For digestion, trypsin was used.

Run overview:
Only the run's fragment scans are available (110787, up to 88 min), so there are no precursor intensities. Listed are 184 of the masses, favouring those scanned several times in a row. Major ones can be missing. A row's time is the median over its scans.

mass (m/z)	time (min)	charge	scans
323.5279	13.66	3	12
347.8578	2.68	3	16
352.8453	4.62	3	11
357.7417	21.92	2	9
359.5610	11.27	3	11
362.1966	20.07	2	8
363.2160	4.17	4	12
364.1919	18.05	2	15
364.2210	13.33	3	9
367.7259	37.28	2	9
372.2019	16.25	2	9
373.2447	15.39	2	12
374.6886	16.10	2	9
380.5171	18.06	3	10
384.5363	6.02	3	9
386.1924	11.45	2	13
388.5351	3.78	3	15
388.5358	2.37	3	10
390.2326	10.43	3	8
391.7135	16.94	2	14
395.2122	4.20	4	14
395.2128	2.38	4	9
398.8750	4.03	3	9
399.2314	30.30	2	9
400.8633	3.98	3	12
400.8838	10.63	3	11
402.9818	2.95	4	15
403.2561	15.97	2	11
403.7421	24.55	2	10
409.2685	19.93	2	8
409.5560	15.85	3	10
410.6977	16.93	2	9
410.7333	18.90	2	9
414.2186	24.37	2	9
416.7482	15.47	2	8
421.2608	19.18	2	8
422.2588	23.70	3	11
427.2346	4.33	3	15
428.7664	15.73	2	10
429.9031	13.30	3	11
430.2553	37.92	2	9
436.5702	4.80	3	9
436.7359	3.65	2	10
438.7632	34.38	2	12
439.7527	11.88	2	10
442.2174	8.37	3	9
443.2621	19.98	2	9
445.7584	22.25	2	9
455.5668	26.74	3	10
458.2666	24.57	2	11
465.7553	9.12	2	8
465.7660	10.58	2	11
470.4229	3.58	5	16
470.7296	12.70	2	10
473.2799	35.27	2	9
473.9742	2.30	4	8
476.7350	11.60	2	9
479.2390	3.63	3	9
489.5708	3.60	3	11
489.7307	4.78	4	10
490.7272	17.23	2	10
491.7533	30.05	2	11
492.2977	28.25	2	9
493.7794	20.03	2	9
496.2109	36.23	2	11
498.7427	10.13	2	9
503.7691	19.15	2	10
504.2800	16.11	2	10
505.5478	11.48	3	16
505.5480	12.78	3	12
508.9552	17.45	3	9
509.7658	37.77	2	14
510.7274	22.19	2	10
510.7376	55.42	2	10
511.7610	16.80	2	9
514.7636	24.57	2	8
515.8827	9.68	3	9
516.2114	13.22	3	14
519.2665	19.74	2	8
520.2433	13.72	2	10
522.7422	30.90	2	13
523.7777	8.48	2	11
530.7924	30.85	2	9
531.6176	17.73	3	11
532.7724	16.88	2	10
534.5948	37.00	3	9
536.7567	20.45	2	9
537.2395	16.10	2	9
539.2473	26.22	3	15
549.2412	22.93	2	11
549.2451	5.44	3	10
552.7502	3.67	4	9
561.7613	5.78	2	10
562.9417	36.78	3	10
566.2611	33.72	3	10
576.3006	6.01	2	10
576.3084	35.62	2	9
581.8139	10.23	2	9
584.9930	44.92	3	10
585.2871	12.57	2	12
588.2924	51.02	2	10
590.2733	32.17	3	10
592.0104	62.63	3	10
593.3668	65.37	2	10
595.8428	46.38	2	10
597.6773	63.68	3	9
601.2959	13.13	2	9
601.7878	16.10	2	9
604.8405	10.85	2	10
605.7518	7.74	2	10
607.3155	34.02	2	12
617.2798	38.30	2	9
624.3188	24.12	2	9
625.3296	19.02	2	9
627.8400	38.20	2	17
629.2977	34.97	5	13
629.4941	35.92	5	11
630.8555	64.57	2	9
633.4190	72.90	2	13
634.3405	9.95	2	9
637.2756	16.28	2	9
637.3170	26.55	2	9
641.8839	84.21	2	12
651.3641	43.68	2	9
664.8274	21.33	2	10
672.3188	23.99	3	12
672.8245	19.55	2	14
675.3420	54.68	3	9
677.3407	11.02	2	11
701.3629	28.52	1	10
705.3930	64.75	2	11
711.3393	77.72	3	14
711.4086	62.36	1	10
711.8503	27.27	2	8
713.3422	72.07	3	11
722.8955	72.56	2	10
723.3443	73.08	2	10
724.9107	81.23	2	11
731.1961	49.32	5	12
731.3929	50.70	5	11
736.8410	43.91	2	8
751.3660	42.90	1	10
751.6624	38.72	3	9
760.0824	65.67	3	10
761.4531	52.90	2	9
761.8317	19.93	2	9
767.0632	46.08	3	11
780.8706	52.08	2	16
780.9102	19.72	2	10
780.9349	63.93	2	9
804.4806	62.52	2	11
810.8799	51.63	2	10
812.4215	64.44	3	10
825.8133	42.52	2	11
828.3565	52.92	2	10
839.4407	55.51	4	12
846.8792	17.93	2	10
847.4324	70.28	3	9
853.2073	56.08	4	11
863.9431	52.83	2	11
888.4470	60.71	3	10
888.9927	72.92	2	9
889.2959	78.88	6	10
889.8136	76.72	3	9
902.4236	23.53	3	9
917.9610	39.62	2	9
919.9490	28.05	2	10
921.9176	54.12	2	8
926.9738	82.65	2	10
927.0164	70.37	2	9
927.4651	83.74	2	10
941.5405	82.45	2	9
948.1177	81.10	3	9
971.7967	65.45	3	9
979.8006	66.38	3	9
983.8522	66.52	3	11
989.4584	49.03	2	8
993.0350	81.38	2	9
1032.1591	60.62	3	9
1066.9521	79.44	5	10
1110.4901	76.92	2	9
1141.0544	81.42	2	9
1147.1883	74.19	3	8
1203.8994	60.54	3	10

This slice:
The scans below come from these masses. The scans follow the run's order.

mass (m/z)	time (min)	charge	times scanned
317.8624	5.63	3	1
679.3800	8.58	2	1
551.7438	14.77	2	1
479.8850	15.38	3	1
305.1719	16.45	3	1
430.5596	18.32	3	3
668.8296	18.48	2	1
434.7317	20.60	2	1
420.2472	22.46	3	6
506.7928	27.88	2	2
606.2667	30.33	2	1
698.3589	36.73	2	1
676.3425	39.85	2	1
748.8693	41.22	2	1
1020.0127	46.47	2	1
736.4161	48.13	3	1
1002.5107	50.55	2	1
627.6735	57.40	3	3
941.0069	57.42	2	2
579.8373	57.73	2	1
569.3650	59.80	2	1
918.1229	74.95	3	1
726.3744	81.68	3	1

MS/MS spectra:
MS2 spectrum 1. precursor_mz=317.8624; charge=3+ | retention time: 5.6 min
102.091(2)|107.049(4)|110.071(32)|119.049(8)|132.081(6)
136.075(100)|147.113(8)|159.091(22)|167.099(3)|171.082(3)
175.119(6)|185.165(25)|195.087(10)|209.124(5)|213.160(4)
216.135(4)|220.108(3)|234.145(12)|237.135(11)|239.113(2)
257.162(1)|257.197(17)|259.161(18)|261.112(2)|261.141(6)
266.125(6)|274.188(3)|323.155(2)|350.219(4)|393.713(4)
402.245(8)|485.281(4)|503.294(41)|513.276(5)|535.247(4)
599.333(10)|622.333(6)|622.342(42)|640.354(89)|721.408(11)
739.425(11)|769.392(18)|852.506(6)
Assignments: y1 +R (175.119), y2 +V (274.188), y3 +Q (402.245), y4 +T (503.294), y5 +H (640.354), y6 +V (739.425), y7 +L (852.506), b2 +VL (213.160), y2-NH3 (257.162), y4-H2O (485.281), y5-H2O (622.342), y6-H2O (721.408), a2 (185.165), int(VH) (237.135), int(HT) (239.113), int(LVH) (350.219), imm(H) (110.071)
Suggested sequence: VLVHTQVR (99%)

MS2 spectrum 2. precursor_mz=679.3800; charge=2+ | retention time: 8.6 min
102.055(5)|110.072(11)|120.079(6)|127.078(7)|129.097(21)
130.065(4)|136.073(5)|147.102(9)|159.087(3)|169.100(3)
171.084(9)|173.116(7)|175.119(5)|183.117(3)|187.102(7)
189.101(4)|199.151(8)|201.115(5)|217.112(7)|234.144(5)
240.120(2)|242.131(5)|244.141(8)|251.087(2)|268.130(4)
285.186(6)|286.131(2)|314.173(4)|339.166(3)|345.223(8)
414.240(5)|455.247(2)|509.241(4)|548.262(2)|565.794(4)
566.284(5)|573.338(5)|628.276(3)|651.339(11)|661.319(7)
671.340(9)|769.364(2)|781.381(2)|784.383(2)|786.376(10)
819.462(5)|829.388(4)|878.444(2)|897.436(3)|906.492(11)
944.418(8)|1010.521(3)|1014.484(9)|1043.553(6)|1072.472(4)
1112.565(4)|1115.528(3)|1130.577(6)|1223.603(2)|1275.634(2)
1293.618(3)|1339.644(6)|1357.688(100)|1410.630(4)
Assignments: y2 +SK (234.144), y8 (819.462), y9 +S (906.492), y10 +H (1043.553), y11 +S (1130.577), y11²⁺ (565.794), b10 (1010.521), y11-H2O (1112.565), imm(H) (110.072)
Suggested sequence: LISHSGSLTNLSK selected as M+1 (85%)

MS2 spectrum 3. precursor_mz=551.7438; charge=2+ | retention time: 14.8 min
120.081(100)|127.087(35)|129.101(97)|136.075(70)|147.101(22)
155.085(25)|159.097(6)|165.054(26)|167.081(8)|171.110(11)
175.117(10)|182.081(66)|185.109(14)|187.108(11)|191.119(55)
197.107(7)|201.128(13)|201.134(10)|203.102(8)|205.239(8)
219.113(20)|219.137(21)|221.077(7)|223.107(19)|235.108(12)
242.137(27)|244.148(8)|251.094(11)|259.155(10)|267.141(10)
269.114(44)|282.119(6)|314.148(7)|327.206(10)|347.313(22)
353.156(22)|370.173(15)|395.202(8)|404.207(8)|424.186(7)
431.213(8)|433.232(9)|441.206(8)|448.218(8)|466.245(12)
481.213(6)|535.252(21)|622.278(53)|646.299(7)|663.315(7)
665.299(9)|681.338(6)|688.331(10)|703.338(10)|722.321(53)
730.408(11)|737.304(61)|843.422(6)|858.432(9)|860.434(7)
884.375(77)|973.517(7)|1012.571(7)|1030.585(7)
Assignments: y1 +R (175.117), y4 +SGE (448.218), y5 +S (535.252), y6 +S (622.278), y7 +D (737.304), y8 +F (884.375), b2 +AF (219.113), b4 +FD (481.213), a2 (191.119), imm(F) (120.081)
Suggested sequence: AFFDSSSGER (99%)

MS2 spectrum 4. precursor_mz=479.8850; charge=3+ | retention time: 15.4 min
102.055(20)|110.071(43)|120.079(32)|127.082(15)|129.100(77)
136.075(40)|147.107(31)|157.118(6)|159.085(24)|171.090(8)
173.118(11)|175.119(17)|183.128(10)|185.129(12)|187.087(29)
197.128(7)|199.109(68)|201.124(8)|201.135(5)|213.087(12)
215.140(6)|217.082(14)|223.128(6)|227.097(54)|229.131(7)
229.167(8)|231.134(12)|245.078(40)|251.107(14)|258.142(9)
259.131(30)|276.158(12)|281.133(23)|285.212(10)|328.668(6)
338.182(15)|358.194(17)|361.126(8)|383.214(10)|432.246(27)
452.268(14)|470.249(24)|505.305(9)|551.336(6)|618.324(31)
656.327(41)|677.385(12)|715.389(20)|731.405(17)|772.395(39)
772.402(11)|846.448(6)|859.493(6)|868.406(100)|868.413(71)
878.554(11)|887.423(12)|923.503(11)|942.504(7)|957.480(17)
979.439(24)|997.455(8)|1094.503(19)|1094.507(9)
Assignments: y1 +R (175.119), y3 +HA (383.214), y4 +S (470.249), y5 +W (656.327), y5²⁺ (328.668), y7 +PD (868.406), y8 +E (997.455), y9 +P (1094.503), b2 +ED (245.078), y2-NH3 (229.131), y8-H2O (979.439), a1 (102.055), a2 (217.082), imm(H) (110.071)
Suggested sequence: EDVPEPDWSHAR (99%)

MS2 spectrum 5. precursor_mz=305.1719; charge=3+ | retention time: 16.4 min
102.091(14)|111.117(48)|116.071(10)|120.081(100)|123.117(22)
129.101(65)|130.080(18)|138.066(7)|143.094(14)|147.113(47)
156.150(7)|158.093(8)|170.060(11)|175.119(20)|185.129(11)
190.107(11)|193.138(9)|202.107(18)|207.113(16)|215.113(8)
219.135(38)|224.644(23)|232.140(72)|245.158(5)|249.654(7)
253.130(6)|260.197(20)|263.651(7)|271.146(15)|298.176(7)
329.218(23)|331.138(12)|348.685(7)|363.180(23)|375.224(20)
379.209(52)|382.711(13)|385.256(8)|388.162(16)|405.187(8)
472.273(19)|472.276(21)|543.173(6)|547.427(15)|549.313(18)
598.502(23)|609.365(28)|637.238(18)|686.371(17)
Assignments: y1 +R (175.119), y2 +G (232.140), y3 +F (379.209), y3²⁺ (190.107), y5 +GI (549.313), y6 +H (686.371), y1-NH3 (158.093), y2-NH3 (215.113), b4-NH3 (405.187), imm(F) (120.081)
Suggested sequence: NLHGIFGR (95%) or NLHGLFGR (5%)
Mass alone cannot separate the I and L versions.

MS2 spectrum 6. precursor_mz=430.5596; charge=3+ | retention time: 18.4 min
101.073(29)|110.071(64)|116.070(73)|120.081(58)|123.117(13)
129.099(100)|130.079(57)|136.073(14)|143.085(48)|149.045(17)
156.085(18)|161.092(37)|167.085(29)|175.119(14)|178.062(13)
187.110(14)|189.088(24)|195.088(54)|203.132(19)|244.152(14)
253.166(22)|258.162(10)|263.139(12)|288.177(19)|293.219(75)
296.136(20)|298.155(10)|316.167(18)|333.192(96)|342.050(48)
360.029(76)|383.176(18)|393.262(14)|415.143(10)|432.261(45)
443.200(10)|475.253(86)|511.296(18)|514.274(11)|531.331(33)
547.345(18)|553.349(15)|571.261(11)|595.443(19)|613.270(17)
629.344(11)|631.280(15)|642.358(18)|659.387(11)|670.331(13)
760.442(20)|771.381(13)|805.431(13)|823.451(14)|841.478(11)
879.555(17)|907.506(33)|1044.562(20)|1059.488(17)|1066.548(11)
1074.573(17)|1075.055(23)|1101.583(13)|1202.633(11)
Assignments: y2 +WK (333.192), y3 +V (432.261), y4 +V (531.331), y5 +Q (659.387), y6 +T (760.442), y7 +F (907.506), y8 +H (1044.562), y9 +G (1101.583), y10 +T (1202.633), b2 +ST (189.088), b6 (631.280), y2-NH3 (316.167), y5-NH3 (642.358), y8-NH3²⁺ (514.274), b6-H2O (613.270), a2 (161.092), int(TGH) (296.136), imm(H) (110.071), imm(F) (120.081)
Suggested sequence: STGHFTQVVWK (99%)

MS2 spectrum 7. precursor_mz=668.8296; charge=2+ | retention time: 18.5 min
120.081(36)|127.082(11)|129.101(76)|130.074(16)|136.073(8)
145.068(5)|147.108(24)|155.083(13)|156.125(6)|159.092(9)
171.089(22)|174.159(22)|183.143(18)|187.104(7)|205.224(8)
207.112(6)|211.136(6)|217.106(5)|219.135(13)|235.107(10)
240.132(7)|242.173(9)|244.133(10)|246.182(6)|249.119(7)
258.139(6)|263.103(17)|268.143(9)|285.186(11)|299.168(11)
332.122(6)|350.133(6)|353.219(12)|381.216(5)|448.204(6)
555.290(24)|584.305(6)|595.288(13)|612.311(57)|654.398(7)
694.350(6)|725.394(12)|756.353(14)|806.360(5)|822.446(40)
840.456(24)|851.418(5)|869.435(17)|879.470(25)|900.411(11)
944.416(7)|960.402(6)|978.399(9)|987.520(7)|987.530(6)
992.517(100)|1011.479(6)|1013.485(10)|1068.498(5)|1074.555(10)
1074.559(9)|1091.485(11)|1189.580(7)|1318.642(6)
Assignments: y2 +VK (246.182), y6 (654.398), y8 +GE (840.456), y9 +F (987.530), y10 +S (1074.559), y11 +D (1189.580), y11²⁺ (595.288), b2 +FD (263.103), b3 +S (350.133), b9 (978.399), b10 +L (1091.485), y1-H2O (129.101), y8-H2O (822.446), b3-H2O (332.122), b9-H2O (960.402), a2 (235.107), imm(F) (120.081)
Suggested sequence: FDSFGEHSALVK (99%)

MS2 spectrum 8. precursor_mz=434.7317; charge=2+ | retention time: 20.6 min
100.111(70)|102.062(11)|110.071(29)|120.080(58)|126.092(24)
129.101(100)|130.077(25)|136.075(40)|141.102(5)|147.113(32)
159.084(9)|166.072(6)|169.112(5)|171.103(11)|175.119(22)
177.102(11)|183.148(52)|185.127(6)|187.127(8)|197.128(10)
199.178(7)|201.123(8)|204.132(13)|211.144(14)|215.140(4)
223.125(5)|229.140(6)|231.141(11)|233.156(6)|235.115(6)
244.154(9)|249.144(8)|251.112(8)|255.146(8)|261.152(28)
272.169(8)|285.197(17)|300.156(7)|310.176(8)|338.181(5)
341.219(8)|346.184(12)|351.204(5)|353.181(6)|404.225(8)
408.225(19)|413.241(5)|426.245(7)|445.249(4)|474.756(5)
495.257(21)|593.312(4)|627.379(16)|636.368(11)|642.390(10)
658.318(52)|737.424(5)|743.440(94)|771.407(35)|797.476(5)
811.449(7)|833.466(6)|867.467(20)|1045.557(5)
Assignments: y1 +K (147.113), y2 +G (204.132), y3 +G (261.152), y4 +F (408.225), y5 +S (495.257), y6 +Y (658.318), y7 +L (771.407), b2 +PL (211.144), y1-H2O (129.101), a2 (183.148), imm(F) (120.080), imm(Y) (136.075)
Suggested sequence: PLYSFGGK (99%)

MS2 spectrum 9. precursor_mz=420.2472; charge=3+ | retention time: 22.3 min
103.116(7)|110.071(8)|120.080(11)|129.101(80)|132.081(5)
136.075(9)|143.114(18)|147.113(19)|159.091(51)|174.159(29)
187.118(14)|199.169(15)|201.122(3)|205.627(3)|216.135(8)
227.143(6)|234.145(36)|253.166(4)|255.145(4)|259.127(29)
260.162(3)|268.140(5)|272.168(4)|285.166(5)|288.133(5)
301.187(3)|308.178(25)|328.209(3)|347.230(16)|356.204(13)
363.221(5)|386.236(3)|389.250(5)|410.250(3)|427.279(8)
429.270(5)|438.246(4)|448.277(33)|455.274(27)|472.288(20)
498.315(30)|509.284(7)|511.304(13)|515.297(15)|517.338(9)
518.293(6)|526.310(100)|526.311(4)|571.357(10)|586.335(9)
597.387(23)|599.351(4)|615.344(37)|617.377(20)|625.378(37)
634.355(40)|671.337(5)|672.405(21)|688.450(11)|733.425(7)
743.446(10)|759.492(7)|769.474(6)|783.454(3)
Assignments: y1 +K (147.113), y2 +S (234.145), y3 +L (347.230), y4 +T (448.277), y5 +W (634.355), y6 +V (733.425), b2 +QR (285.166), b3 +A (356.204), b4 +V (455.274), b5 +A (526.310), b6 +V (625.378), y1-H2O (129.101), y2-H2O (216.135), b2-NH3 (268.140), b4-NH3 (438.246), b5-NH3 (509.284), b5-NH3²⁺ (255.145), a3 (328.209), a4 (427.279), a5 (498.315), a6 (597.387), int(LS) (201.122), int(WT) (288.133), imm(W) (159.091)
Suggested sequence: QRAVAVWTLSK (99%)

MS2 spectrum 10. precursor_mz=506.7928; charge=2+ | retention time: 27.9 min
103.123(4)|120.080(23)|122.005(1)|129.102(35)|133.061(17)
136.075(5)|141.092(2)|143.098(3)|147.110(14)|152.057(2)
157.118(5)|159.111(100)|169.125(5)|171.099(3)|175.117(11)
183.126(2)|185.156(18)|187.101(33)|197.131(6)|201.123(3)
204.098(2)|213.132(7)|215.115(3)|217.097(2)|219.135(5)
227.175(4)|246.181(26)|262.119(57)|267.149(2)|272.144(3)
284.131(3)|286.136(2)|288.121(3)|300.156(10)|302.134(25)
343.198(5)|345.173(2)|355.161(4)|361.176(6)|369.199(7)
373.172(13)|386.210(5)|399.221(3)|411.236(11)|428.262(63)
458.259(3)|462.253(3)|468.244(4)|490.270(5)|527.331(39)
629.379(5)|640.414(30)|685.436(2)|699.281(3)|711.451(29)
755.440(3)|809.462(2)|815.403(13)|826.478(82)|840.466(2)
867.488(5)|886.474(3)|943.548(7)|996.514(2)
Assignments: y1 +R (175.117), y4 +PVG (428.262), y5 +V (527.331), y6 +L (640.414), y7 +A (711.451), y8 +D (826.478), b3 +SVD (302.134), b4 +A (373.172), y2-NH3 (215.115), y4-NH3 (411.236), b4-H2O (355.161), b5-H2O (468.244), a2 (159.111), int(DAL) (300.156), int(VDAL) (399.221)
Suggested sequence: SVDALVPVGR (99%)

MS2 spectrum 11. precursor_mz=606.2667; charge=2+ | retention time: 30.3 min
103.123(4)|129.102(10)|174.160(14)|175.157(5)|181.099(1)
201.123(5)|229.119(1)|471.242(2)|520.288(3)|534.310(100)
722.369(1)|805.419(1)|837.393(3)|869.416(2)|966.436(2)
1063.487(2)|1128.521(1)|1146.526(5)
Assignments: y4 (520.288), y6 +CV (722.369), y7 +D (837.393), y8 +E (966.436), y9 +P (1063.487), b2-CH4SO (181.099)
Suggested sequence: M[Oxidation]PEDCVPTFR selected as M+1 (90%)

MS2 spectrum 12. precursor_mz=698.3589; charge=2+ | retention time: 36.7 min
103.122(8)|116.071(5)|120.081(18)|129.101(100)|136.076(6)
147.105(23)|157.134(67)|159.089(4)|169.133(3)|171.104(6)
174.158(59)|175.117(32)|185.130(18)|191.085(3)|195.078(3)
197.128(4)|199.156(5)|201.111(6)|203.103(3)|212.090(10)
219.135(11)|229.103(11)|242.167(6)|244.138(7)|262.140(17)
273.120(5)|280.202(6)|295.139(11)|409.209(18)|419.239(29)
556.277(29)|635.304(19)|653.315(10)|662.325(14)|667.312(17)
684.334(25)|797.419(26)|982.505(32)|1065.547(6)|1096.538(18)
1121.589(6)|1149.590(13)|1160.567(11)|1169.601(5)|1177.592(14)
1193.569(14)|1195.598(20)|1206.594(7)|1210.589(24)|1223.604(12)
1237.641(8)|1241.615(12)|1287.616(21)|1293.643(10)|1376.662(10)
Assignments: y2 +DK (262.140), y3 +F (409.209), y4 +F (556.277), y5 +Q (684.334), y6 +I (797.419), y8 +GQ (982.505), y9 +N (1096.538), y10 +N (1210.589), b2 +AI (185.130), y1-H2O (129.101), y5-NH3 (667.312), y10-NH3 (1193.569), a2 (157.134), imm(F) (120.081)
Suggested sequence: AINNGQIQFFDK selected as M+1 (99%)

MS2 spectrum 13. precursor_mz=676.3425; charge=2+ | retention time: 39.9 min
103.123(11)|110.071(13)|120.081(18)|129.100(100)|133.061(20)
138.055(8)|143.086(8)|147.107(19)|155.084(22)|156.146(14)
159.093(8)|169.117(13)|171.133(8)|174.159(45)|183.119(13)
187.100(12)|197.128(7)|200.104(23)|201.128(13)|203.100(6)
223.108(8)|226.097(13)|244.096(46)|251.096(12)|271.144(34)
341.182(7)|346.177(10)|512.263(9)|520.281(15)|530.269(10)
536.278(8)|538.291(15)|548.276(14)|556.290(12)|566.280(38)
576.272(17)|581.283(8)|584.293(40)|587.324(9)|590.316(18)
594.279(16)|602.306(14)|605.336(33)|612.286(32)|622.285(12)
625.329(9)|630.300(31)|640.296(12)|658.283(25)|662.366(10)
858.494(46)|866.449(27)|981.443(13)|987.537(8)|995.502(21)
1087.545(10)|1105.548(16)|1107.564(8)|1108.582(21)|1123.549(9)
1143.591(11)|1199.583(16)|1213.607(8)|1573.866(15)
Assignments: y5 (590.316), y7 +YL (866.449), y8 +E (995.502), y9 +L (1108.582), b2 +DQ (244.096), y1-H2O (129.100)
Suggested sequence: DQLEYLSQIDK (90%)

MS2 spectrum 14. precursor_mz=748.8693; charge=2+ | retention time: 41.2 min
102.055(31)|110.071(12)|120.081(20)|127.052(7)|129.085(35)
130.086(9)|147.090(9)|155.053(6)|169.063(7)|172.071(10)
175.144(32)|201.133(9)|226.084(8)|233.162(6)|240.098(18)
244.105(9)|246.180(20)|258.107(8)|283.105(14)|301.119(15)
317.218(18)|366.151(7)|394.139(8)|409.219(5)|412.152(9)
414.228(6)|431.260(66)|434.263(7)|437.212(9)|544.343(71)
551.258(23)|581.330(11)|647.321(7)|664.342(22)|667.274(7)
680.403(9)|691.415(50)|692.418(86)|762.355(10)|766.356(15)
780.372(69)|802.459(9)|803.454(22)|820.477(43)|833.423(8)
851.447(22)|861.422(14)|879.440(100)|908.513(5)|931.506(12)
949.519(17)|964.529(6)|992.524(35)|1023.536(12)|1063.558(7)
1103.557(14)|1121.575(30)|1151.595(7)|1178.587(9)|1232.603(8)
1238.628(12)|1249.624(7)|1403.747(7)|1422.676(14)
Assignments: y4 (434.263), y5 +F (581.330), y6 +V (680.403), y8 +DI (908.513), y9 +D (1023.536), y11 +GA (1151.595), y12 +S (1238.628), b2 +EQ (258.107), y1-NH3 (130.086), b2-H2O (240.098), a1 (102.055), imm(F) (120.081)
Suggested sequence: EQSGADDIVFSSLK selected as M+1 (90%)

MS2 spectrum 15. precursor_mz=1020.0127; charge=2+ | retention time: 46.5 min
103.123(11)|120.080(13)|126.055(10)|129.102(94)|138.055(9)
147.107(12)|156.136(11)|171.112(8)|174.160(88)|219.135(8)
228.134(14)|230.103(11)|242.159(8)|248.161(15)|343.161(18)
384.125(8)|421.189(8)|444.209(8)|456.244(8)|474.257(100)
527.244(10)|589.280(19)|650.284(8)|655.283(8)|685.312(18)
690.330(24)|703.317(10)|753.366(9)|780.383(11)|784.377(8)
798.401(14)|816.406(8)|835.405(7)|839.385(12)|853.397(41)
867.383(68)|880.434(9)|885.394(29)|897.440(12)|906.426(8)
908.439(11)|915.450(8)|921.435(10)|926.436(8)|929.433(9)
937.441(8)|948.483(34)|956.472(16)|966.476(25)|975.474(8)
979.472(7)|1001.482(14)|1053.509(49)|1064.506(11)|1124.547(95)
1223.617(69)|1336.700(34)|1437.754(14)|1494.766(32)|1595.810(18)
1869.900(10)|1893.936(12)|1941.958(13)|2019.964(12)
Assignments: y2 +TK (248.161), y4 +PE (474.257), y5 +D (589.280), y6 +T (690.330), y7 +Y (853.397), y8 +L (966.476), y9 +S (1053.509), y10 +A (1124.547), y11 +V (1223.617), y12 +L (1336.700), y13 +T (1437.754), y14 +G (1494.766), y15 +T (1595.810), b2 +IN (228.134), b3 +D (343.161), b4 +T (444.209), b7 +TGT (703.317), b8 +L (816.406), y1-H2O (129.102), y4-H2O (456.244), y17-H2O²⁺ (897.440), b5-H2O (527.244), b7-H2O (685.312), int(VA) (171.112)
Suggested sequence: INDTTGTLVASLYTDPETK (99%)

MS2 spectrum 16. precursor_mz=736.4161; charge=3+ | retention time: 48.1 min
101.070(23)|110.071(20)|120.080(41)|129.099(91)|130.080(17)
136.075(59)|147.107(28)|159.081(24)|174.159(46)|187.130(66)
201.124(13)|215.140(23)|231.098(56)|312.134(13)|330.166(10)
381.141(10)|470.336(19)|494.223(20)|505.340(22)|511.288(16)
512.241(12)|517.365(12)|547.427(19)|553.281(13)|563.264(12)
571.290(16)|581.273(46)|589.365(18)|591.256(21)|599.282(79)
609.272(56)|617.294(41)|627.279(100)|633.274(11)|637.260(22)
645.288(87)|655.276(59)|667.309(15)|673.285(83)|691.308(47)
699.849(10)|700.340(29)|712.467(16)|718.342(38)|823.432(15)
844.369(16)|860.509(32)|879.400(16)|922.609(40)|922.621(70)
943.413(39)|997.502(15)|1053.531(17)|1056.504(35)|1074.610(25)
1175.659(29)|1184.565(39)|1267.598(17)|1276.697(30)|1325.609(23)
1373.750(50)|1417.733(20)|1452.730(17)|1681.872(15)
Assignments: y4 (470.336), y6 +NK (712.467), y8 +PI (922.609), b8 (943.413), b9 +I (1056.504), b10 +Q (1184.565), imm(Q) (101.070), imm(H) (110.071), imm(Y) (136.075)
Suggested sequence: DAYEIDHVIQVPINKPLLK selected as M+2 (85%)

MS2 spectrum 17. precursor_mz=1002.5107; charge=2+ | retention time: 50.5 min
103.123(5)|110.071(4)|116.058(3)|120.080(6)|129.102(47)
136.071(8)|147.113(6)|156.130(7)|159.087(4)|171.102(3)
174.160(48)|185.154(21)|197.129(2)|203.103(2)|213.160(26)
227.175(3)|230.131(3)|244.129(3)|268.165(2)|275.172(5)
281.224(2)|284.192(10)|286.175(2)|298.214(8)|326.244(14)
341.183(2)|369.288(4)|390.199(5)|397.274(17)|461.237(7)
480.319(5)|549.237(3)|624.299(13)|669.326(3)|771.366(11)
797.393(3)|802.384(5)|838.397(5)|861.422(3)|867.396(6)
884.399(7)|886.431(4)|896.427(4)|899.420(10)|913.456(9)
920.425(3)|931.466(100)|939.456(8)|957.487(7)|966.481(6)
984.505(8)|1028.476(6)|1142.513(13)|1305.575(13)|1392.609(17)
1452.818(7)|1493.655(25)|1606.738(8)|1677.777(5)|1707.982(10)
Assignments: y1 +K (147.113), y3 +GA (275.172), y4 +D (390.199), y5 +A (461.237), y6 +Y (624.299), y7 +F (771.366), y8 +Q (899.420), y9 +E (1028.476), y10 +N (1142.513), y11 +Y (1305.575), y12 +S (1392.609), y13 +T (1493.655), y14 +L (1606.738), y15 +A (1677.777), b2 +VL (213.160), b3 +I (326.244), y1-H2O (129.102), int(ALT-H2O) (268.165), int(ALT) (286.175), int(LIA) (298.214), imm(F) (120.080)
Suggested sequence: VLIALTSYNEQFYADGAK selected as M+1 (99%)

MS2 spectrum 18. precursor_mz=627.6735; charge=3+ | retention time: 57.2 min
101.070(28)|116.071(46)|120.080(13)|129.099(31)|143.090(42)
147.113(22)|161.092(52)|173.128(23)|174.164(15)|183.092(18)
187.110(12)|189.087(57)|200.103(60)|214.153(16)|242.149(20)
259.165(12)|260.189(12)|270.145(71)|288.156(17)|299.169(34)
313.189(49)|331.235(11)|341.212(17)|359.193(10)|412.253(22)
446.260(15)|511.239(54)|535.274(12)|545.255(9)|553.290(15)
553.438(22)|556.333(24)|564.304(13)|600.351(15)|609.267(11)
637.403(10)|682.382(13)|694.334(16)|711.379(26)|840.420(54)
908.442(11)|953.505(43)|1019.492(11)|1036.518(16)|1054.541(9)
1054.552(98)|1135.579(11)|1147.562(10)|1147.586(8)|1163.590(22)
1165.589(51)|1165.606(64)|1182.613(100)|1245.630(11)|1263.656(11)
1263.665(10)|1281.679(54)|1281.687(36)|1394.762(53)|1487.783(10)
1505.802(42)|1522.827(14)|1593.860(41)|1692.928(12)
Assignments: y1 +K (147.113), y3 +AL (331.235), y4 +D (446.260), y6 +QH (711.379), y7 +E (840.420), y8 +L (953.505), y9 +T (1054.552), y10 +Q (1182.613), y11 +V (1281.679), y12 +L (1394.762), y13 +Q (1522.827), y14 +A (1593.860), y15 +V (1692.928), b2 +ST (189.087), b3 +V (288.156), b4 +A (359.193), y10-NH3 (1165.589), y11-H2O (1263.665), y13-NH3 (1505.802), b3-H2O (270.145), b7-NH3 (682.382), a2 (161.092), int(AQ) (200.103), int(QL-CO) (214.153), int(QL) (242.149), int(VAQ) (299.169), int(AQL) (313.189), int(VAQL) (412.253), imm(Q) (101.070)
Suggested sequence: STVAQLVQTLEQHDALK (99%)

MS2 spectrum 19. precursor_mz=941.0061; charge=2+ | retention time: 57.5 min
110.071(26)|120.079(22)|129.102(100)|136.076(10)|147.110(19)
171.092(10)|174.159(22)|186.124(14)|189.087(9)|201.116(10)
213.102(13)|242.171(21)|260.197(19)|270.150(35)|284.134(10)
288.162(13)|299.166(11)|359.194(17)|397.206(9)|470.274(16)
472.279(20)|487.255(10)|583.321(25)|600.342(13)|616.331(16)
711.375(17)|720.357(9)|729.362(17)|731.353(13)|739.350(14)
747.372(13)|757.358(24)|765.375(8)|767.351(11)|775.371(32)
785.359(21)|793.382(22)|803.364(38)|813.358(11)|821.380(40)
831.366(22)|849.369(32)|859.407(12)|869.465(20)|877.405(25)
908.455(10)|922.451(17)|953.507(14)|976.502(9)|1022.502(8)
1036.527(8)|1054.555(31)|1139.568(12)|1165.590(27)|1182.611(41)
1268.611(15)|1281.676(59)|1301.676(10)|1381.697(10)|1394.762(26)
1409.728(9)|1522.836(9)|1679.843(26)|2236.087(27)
The same neutral mass as scan 18, at another charge and at about the same time. Shared peaks include scan 18's y1, y6, y8, y9, y10, y11, y12 and y13.
Assignments: y1 +K (147.110), y2 +L (260.197), y5 +HDA (583.321), y6 +Q (711.375), y8 +LE (953.507), y9 +T (1054.555), y10 +Q (1182.611), y11 +V (1281.676), y12 +L (1394.762), y13 +Q (1522.836), b2 +ST (189.087), b4 +VA (359.194), b5 +Q (487.255), b6 +L (600.342), y1-H2O (129.102), y10-NH3 (1165.590), b3-H2O (270.150), imm(H) (110.071)
Suggested sequence: STVAQLVQTLEQHDALK (99%)

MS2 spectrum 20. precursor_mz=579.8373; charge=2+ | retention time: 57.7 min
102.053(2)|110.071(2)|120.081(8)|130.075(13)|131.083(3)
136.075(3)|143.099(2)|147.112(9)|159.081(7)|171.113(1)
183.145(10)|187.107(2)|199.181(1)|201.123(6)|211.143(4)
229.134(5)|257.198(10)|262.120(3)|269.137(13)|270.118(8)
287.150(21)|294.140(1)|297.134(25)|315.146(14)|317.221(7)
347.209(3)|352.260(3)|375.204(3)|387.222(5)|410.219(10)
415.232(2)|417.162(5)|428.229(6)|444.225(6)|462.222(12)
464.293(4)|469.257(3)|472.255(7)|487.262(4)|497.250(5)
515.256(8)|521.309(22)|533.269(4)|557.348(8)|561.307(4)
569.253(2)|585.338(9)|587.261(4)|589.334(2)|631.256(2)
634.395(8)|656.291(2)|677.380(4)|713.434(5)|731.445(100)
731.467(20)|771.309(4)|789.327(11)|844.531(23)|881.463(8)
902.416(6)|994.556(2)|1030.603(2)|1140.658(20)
Assignments: y1 +K (147.112), y3 +GI (317.221), y4 +F (464.293), y5 +G (521.309), y6 +I (634.395), y7 +P (731.445), y8 +I (844.531), y9 +W (1030.603), b2 +QW (315.146), b3 +I (428.229), b2-H2O (297.134), b3-H2O (410.219), b6-H2O (677.380), b8-H2O (881.463), b9-H2O (994.556), a2 (287.150), int(IG) (171.113), int(IP) (211.143), int(GFG) (262.120), int(IGFG) (375.204), int(PIGF) (415.232), int(PIGFG) (472.255), int(PIGFGI) (585.338), imm(F) (120.081)
Suggested sequence: QWIPIGFGIK (99%)

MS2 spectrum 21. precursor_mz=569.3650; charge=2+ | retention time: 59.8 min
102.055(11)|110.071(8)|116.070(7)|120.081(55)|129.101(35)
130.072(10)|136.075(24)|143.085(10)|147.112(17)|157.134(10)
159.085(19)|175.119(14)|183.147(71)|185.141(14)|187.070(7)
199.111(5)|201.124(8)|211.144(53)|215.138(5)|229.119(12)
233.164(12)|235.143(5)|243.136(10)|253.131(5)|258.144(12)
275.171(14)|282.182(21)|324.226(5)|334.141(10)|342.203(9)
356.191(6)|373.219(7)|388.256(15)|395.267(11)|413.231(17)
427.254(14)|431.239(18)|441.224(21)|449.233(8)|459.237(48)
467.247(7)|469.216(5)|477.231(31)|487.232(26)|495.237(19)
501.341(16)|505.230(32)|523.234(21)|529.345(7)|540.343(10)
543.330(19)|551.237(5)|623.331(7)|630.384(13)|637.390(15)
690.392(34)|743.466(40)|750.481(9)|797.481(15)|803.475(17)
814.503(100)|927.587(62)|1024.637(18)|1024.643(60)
Assignments: y1 +K (147.112), y2 +Q (275.171), y3 +L (388.256), y4 +L (501.341), y5 +E (630.384), y6 +L (743.466), y7 +A (814.503), y8 +L (927.587), y9 +P (1024.643), b2 +LP (211.144), b3 +L (324.226), b4 +A (395.267), b6 +LE (637.390), b7 +L (750.481), y1-H2O (129.101), y2-NH3 (258.144), y7-NH3 (797.481), a2 (183.147), int(LE-CO) (215.138), int(LE) (243.136), int(PLA) (282.182), int(LALE) (427.254), imm(E) (102.055)
Suggested sequence: LPLALELLQK (99%)

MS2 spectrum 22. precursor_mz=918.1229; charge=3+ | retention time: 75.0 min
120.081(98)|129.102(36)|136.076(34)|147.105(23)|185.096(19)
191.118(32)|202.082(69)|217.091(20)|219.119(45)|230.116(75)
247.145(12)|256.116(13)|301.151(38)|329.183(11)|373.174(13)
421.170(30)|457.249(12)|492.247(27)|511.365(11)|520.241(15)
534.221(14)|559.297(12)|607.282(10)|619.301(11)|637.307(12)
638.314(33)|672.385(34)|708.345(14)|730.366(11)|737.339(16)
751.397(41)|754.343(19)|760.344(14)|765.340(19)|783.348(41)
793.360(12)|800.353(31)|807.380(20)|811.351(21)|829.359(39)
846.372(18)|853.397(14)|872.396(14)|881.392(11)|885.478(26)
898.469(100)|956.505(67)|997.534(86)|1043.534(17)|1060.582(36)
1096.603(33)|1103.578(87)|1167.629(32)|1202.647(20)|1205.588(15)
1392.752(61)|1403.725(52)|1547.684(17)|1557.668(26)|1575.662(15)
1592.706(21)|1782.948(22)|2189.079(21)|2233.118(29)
Assignments: y5 (638.314), y6 +I (751.397), y7 +F (898.469), y8 +V (997.534), y9 +V (1096.603), y10 +A (1167.629), y13 +PGA (1392.752), y16 +FKD (1782.948), y19²⁺ +STN[Deamidated] (1043.534), y20 +F (2233.118), b4 (421.170), b5 +V (520.241), b7 +FS (754.343), b15²⁺ (793.360), y1-H2O (129.102), a2 (191.118), a5 (492.247), int(ASDV) (373.174), imm(F) (120.081), imm(Y) (136.076)
Suggested sequence: FASDVFSTN[Deamidated]FKDPGAAVVFINDYVK (90%)

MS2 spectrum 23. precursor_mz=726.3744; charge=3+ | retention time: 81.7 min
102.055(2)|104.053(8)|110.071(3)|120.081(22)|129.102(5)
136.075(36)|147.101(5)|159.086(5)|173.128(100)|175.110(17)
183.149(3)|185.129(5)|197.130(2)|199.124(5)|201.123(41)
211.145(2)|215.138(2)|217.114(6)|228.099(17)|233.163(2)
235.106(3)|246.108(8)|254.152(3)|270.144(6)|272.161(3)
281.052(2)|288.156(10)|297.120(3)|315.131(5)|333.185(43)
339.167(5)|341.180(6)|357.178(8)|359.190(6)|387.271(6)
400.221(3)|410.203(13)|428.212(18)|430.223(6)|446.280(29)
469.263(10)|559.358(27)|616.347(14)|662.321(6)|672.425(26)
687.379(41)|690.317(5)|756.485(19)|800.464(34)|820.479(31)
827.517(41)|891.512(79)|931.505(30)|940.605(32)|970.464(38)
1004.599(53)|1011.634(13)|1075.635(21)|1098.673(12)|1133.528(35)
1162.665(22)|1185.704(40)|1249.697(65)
Assignments: y3 +LVR (387.271), y5 +ND (616.347), y6 +A (687.379), y7 +L (800.464), y8 +M (931.505), b2 +SF (235.106), b9 (970.464), b10 +Y (1133.528), imm(E) (102.055), imm(M) (104.053), imm(H) (110.071), imm(F) (120.081), imm(Y) (136.075)
Suggested sequence: SFVDHEALAYLMLANDLVR (90%)

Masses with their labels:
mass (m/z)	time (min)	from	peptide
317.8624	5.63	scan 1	VLVHTQVR
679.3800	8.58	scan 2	LISHSGSLTNLSK selected as M+1
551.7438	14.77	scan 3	AFFDSSSGER
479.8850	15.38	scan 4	EDVPEPDWSHAR
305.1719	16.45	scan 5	NLHGIFGR
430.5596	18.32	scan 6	STGHFTQVVWK
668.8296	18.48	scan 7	FDSFGEHSALVK
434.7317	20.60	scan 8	PLYSFGGK
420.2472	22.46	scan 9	QRAVAVWTLSK
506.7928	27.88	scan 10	SVDALVPVGR
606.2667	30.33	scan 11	M[Oxidation]PEDCVPTFR selected as M+1
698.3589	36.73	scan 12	AINNGQIQFFDK selected as M+1
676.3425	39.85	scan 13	DQLEYLSQIDK
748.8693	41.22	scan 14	EQSGADDIVFSSLK selected as M+1
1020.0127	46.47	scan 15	INDTTGTLVASLYTDPETK
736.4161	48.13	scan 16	DAYEIDHVIQVPINKPLLK selected as M+2
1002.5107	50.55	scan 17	VLIALTSYNEQFYADGAK selected as M+1
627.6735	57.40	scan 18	STVAQLVQTLEQHDALK
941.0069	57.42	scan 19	STVAQLVQTLEQHDALK
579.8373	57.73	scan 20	QWIPIGFGIK
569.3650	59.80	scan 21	LPLALELLQK
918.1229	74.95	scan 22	FASDVFSTN[Deamidated]FKDPGAAVVFINDYVK
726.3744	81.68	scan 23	SFVDHEALAYLMLANDLVR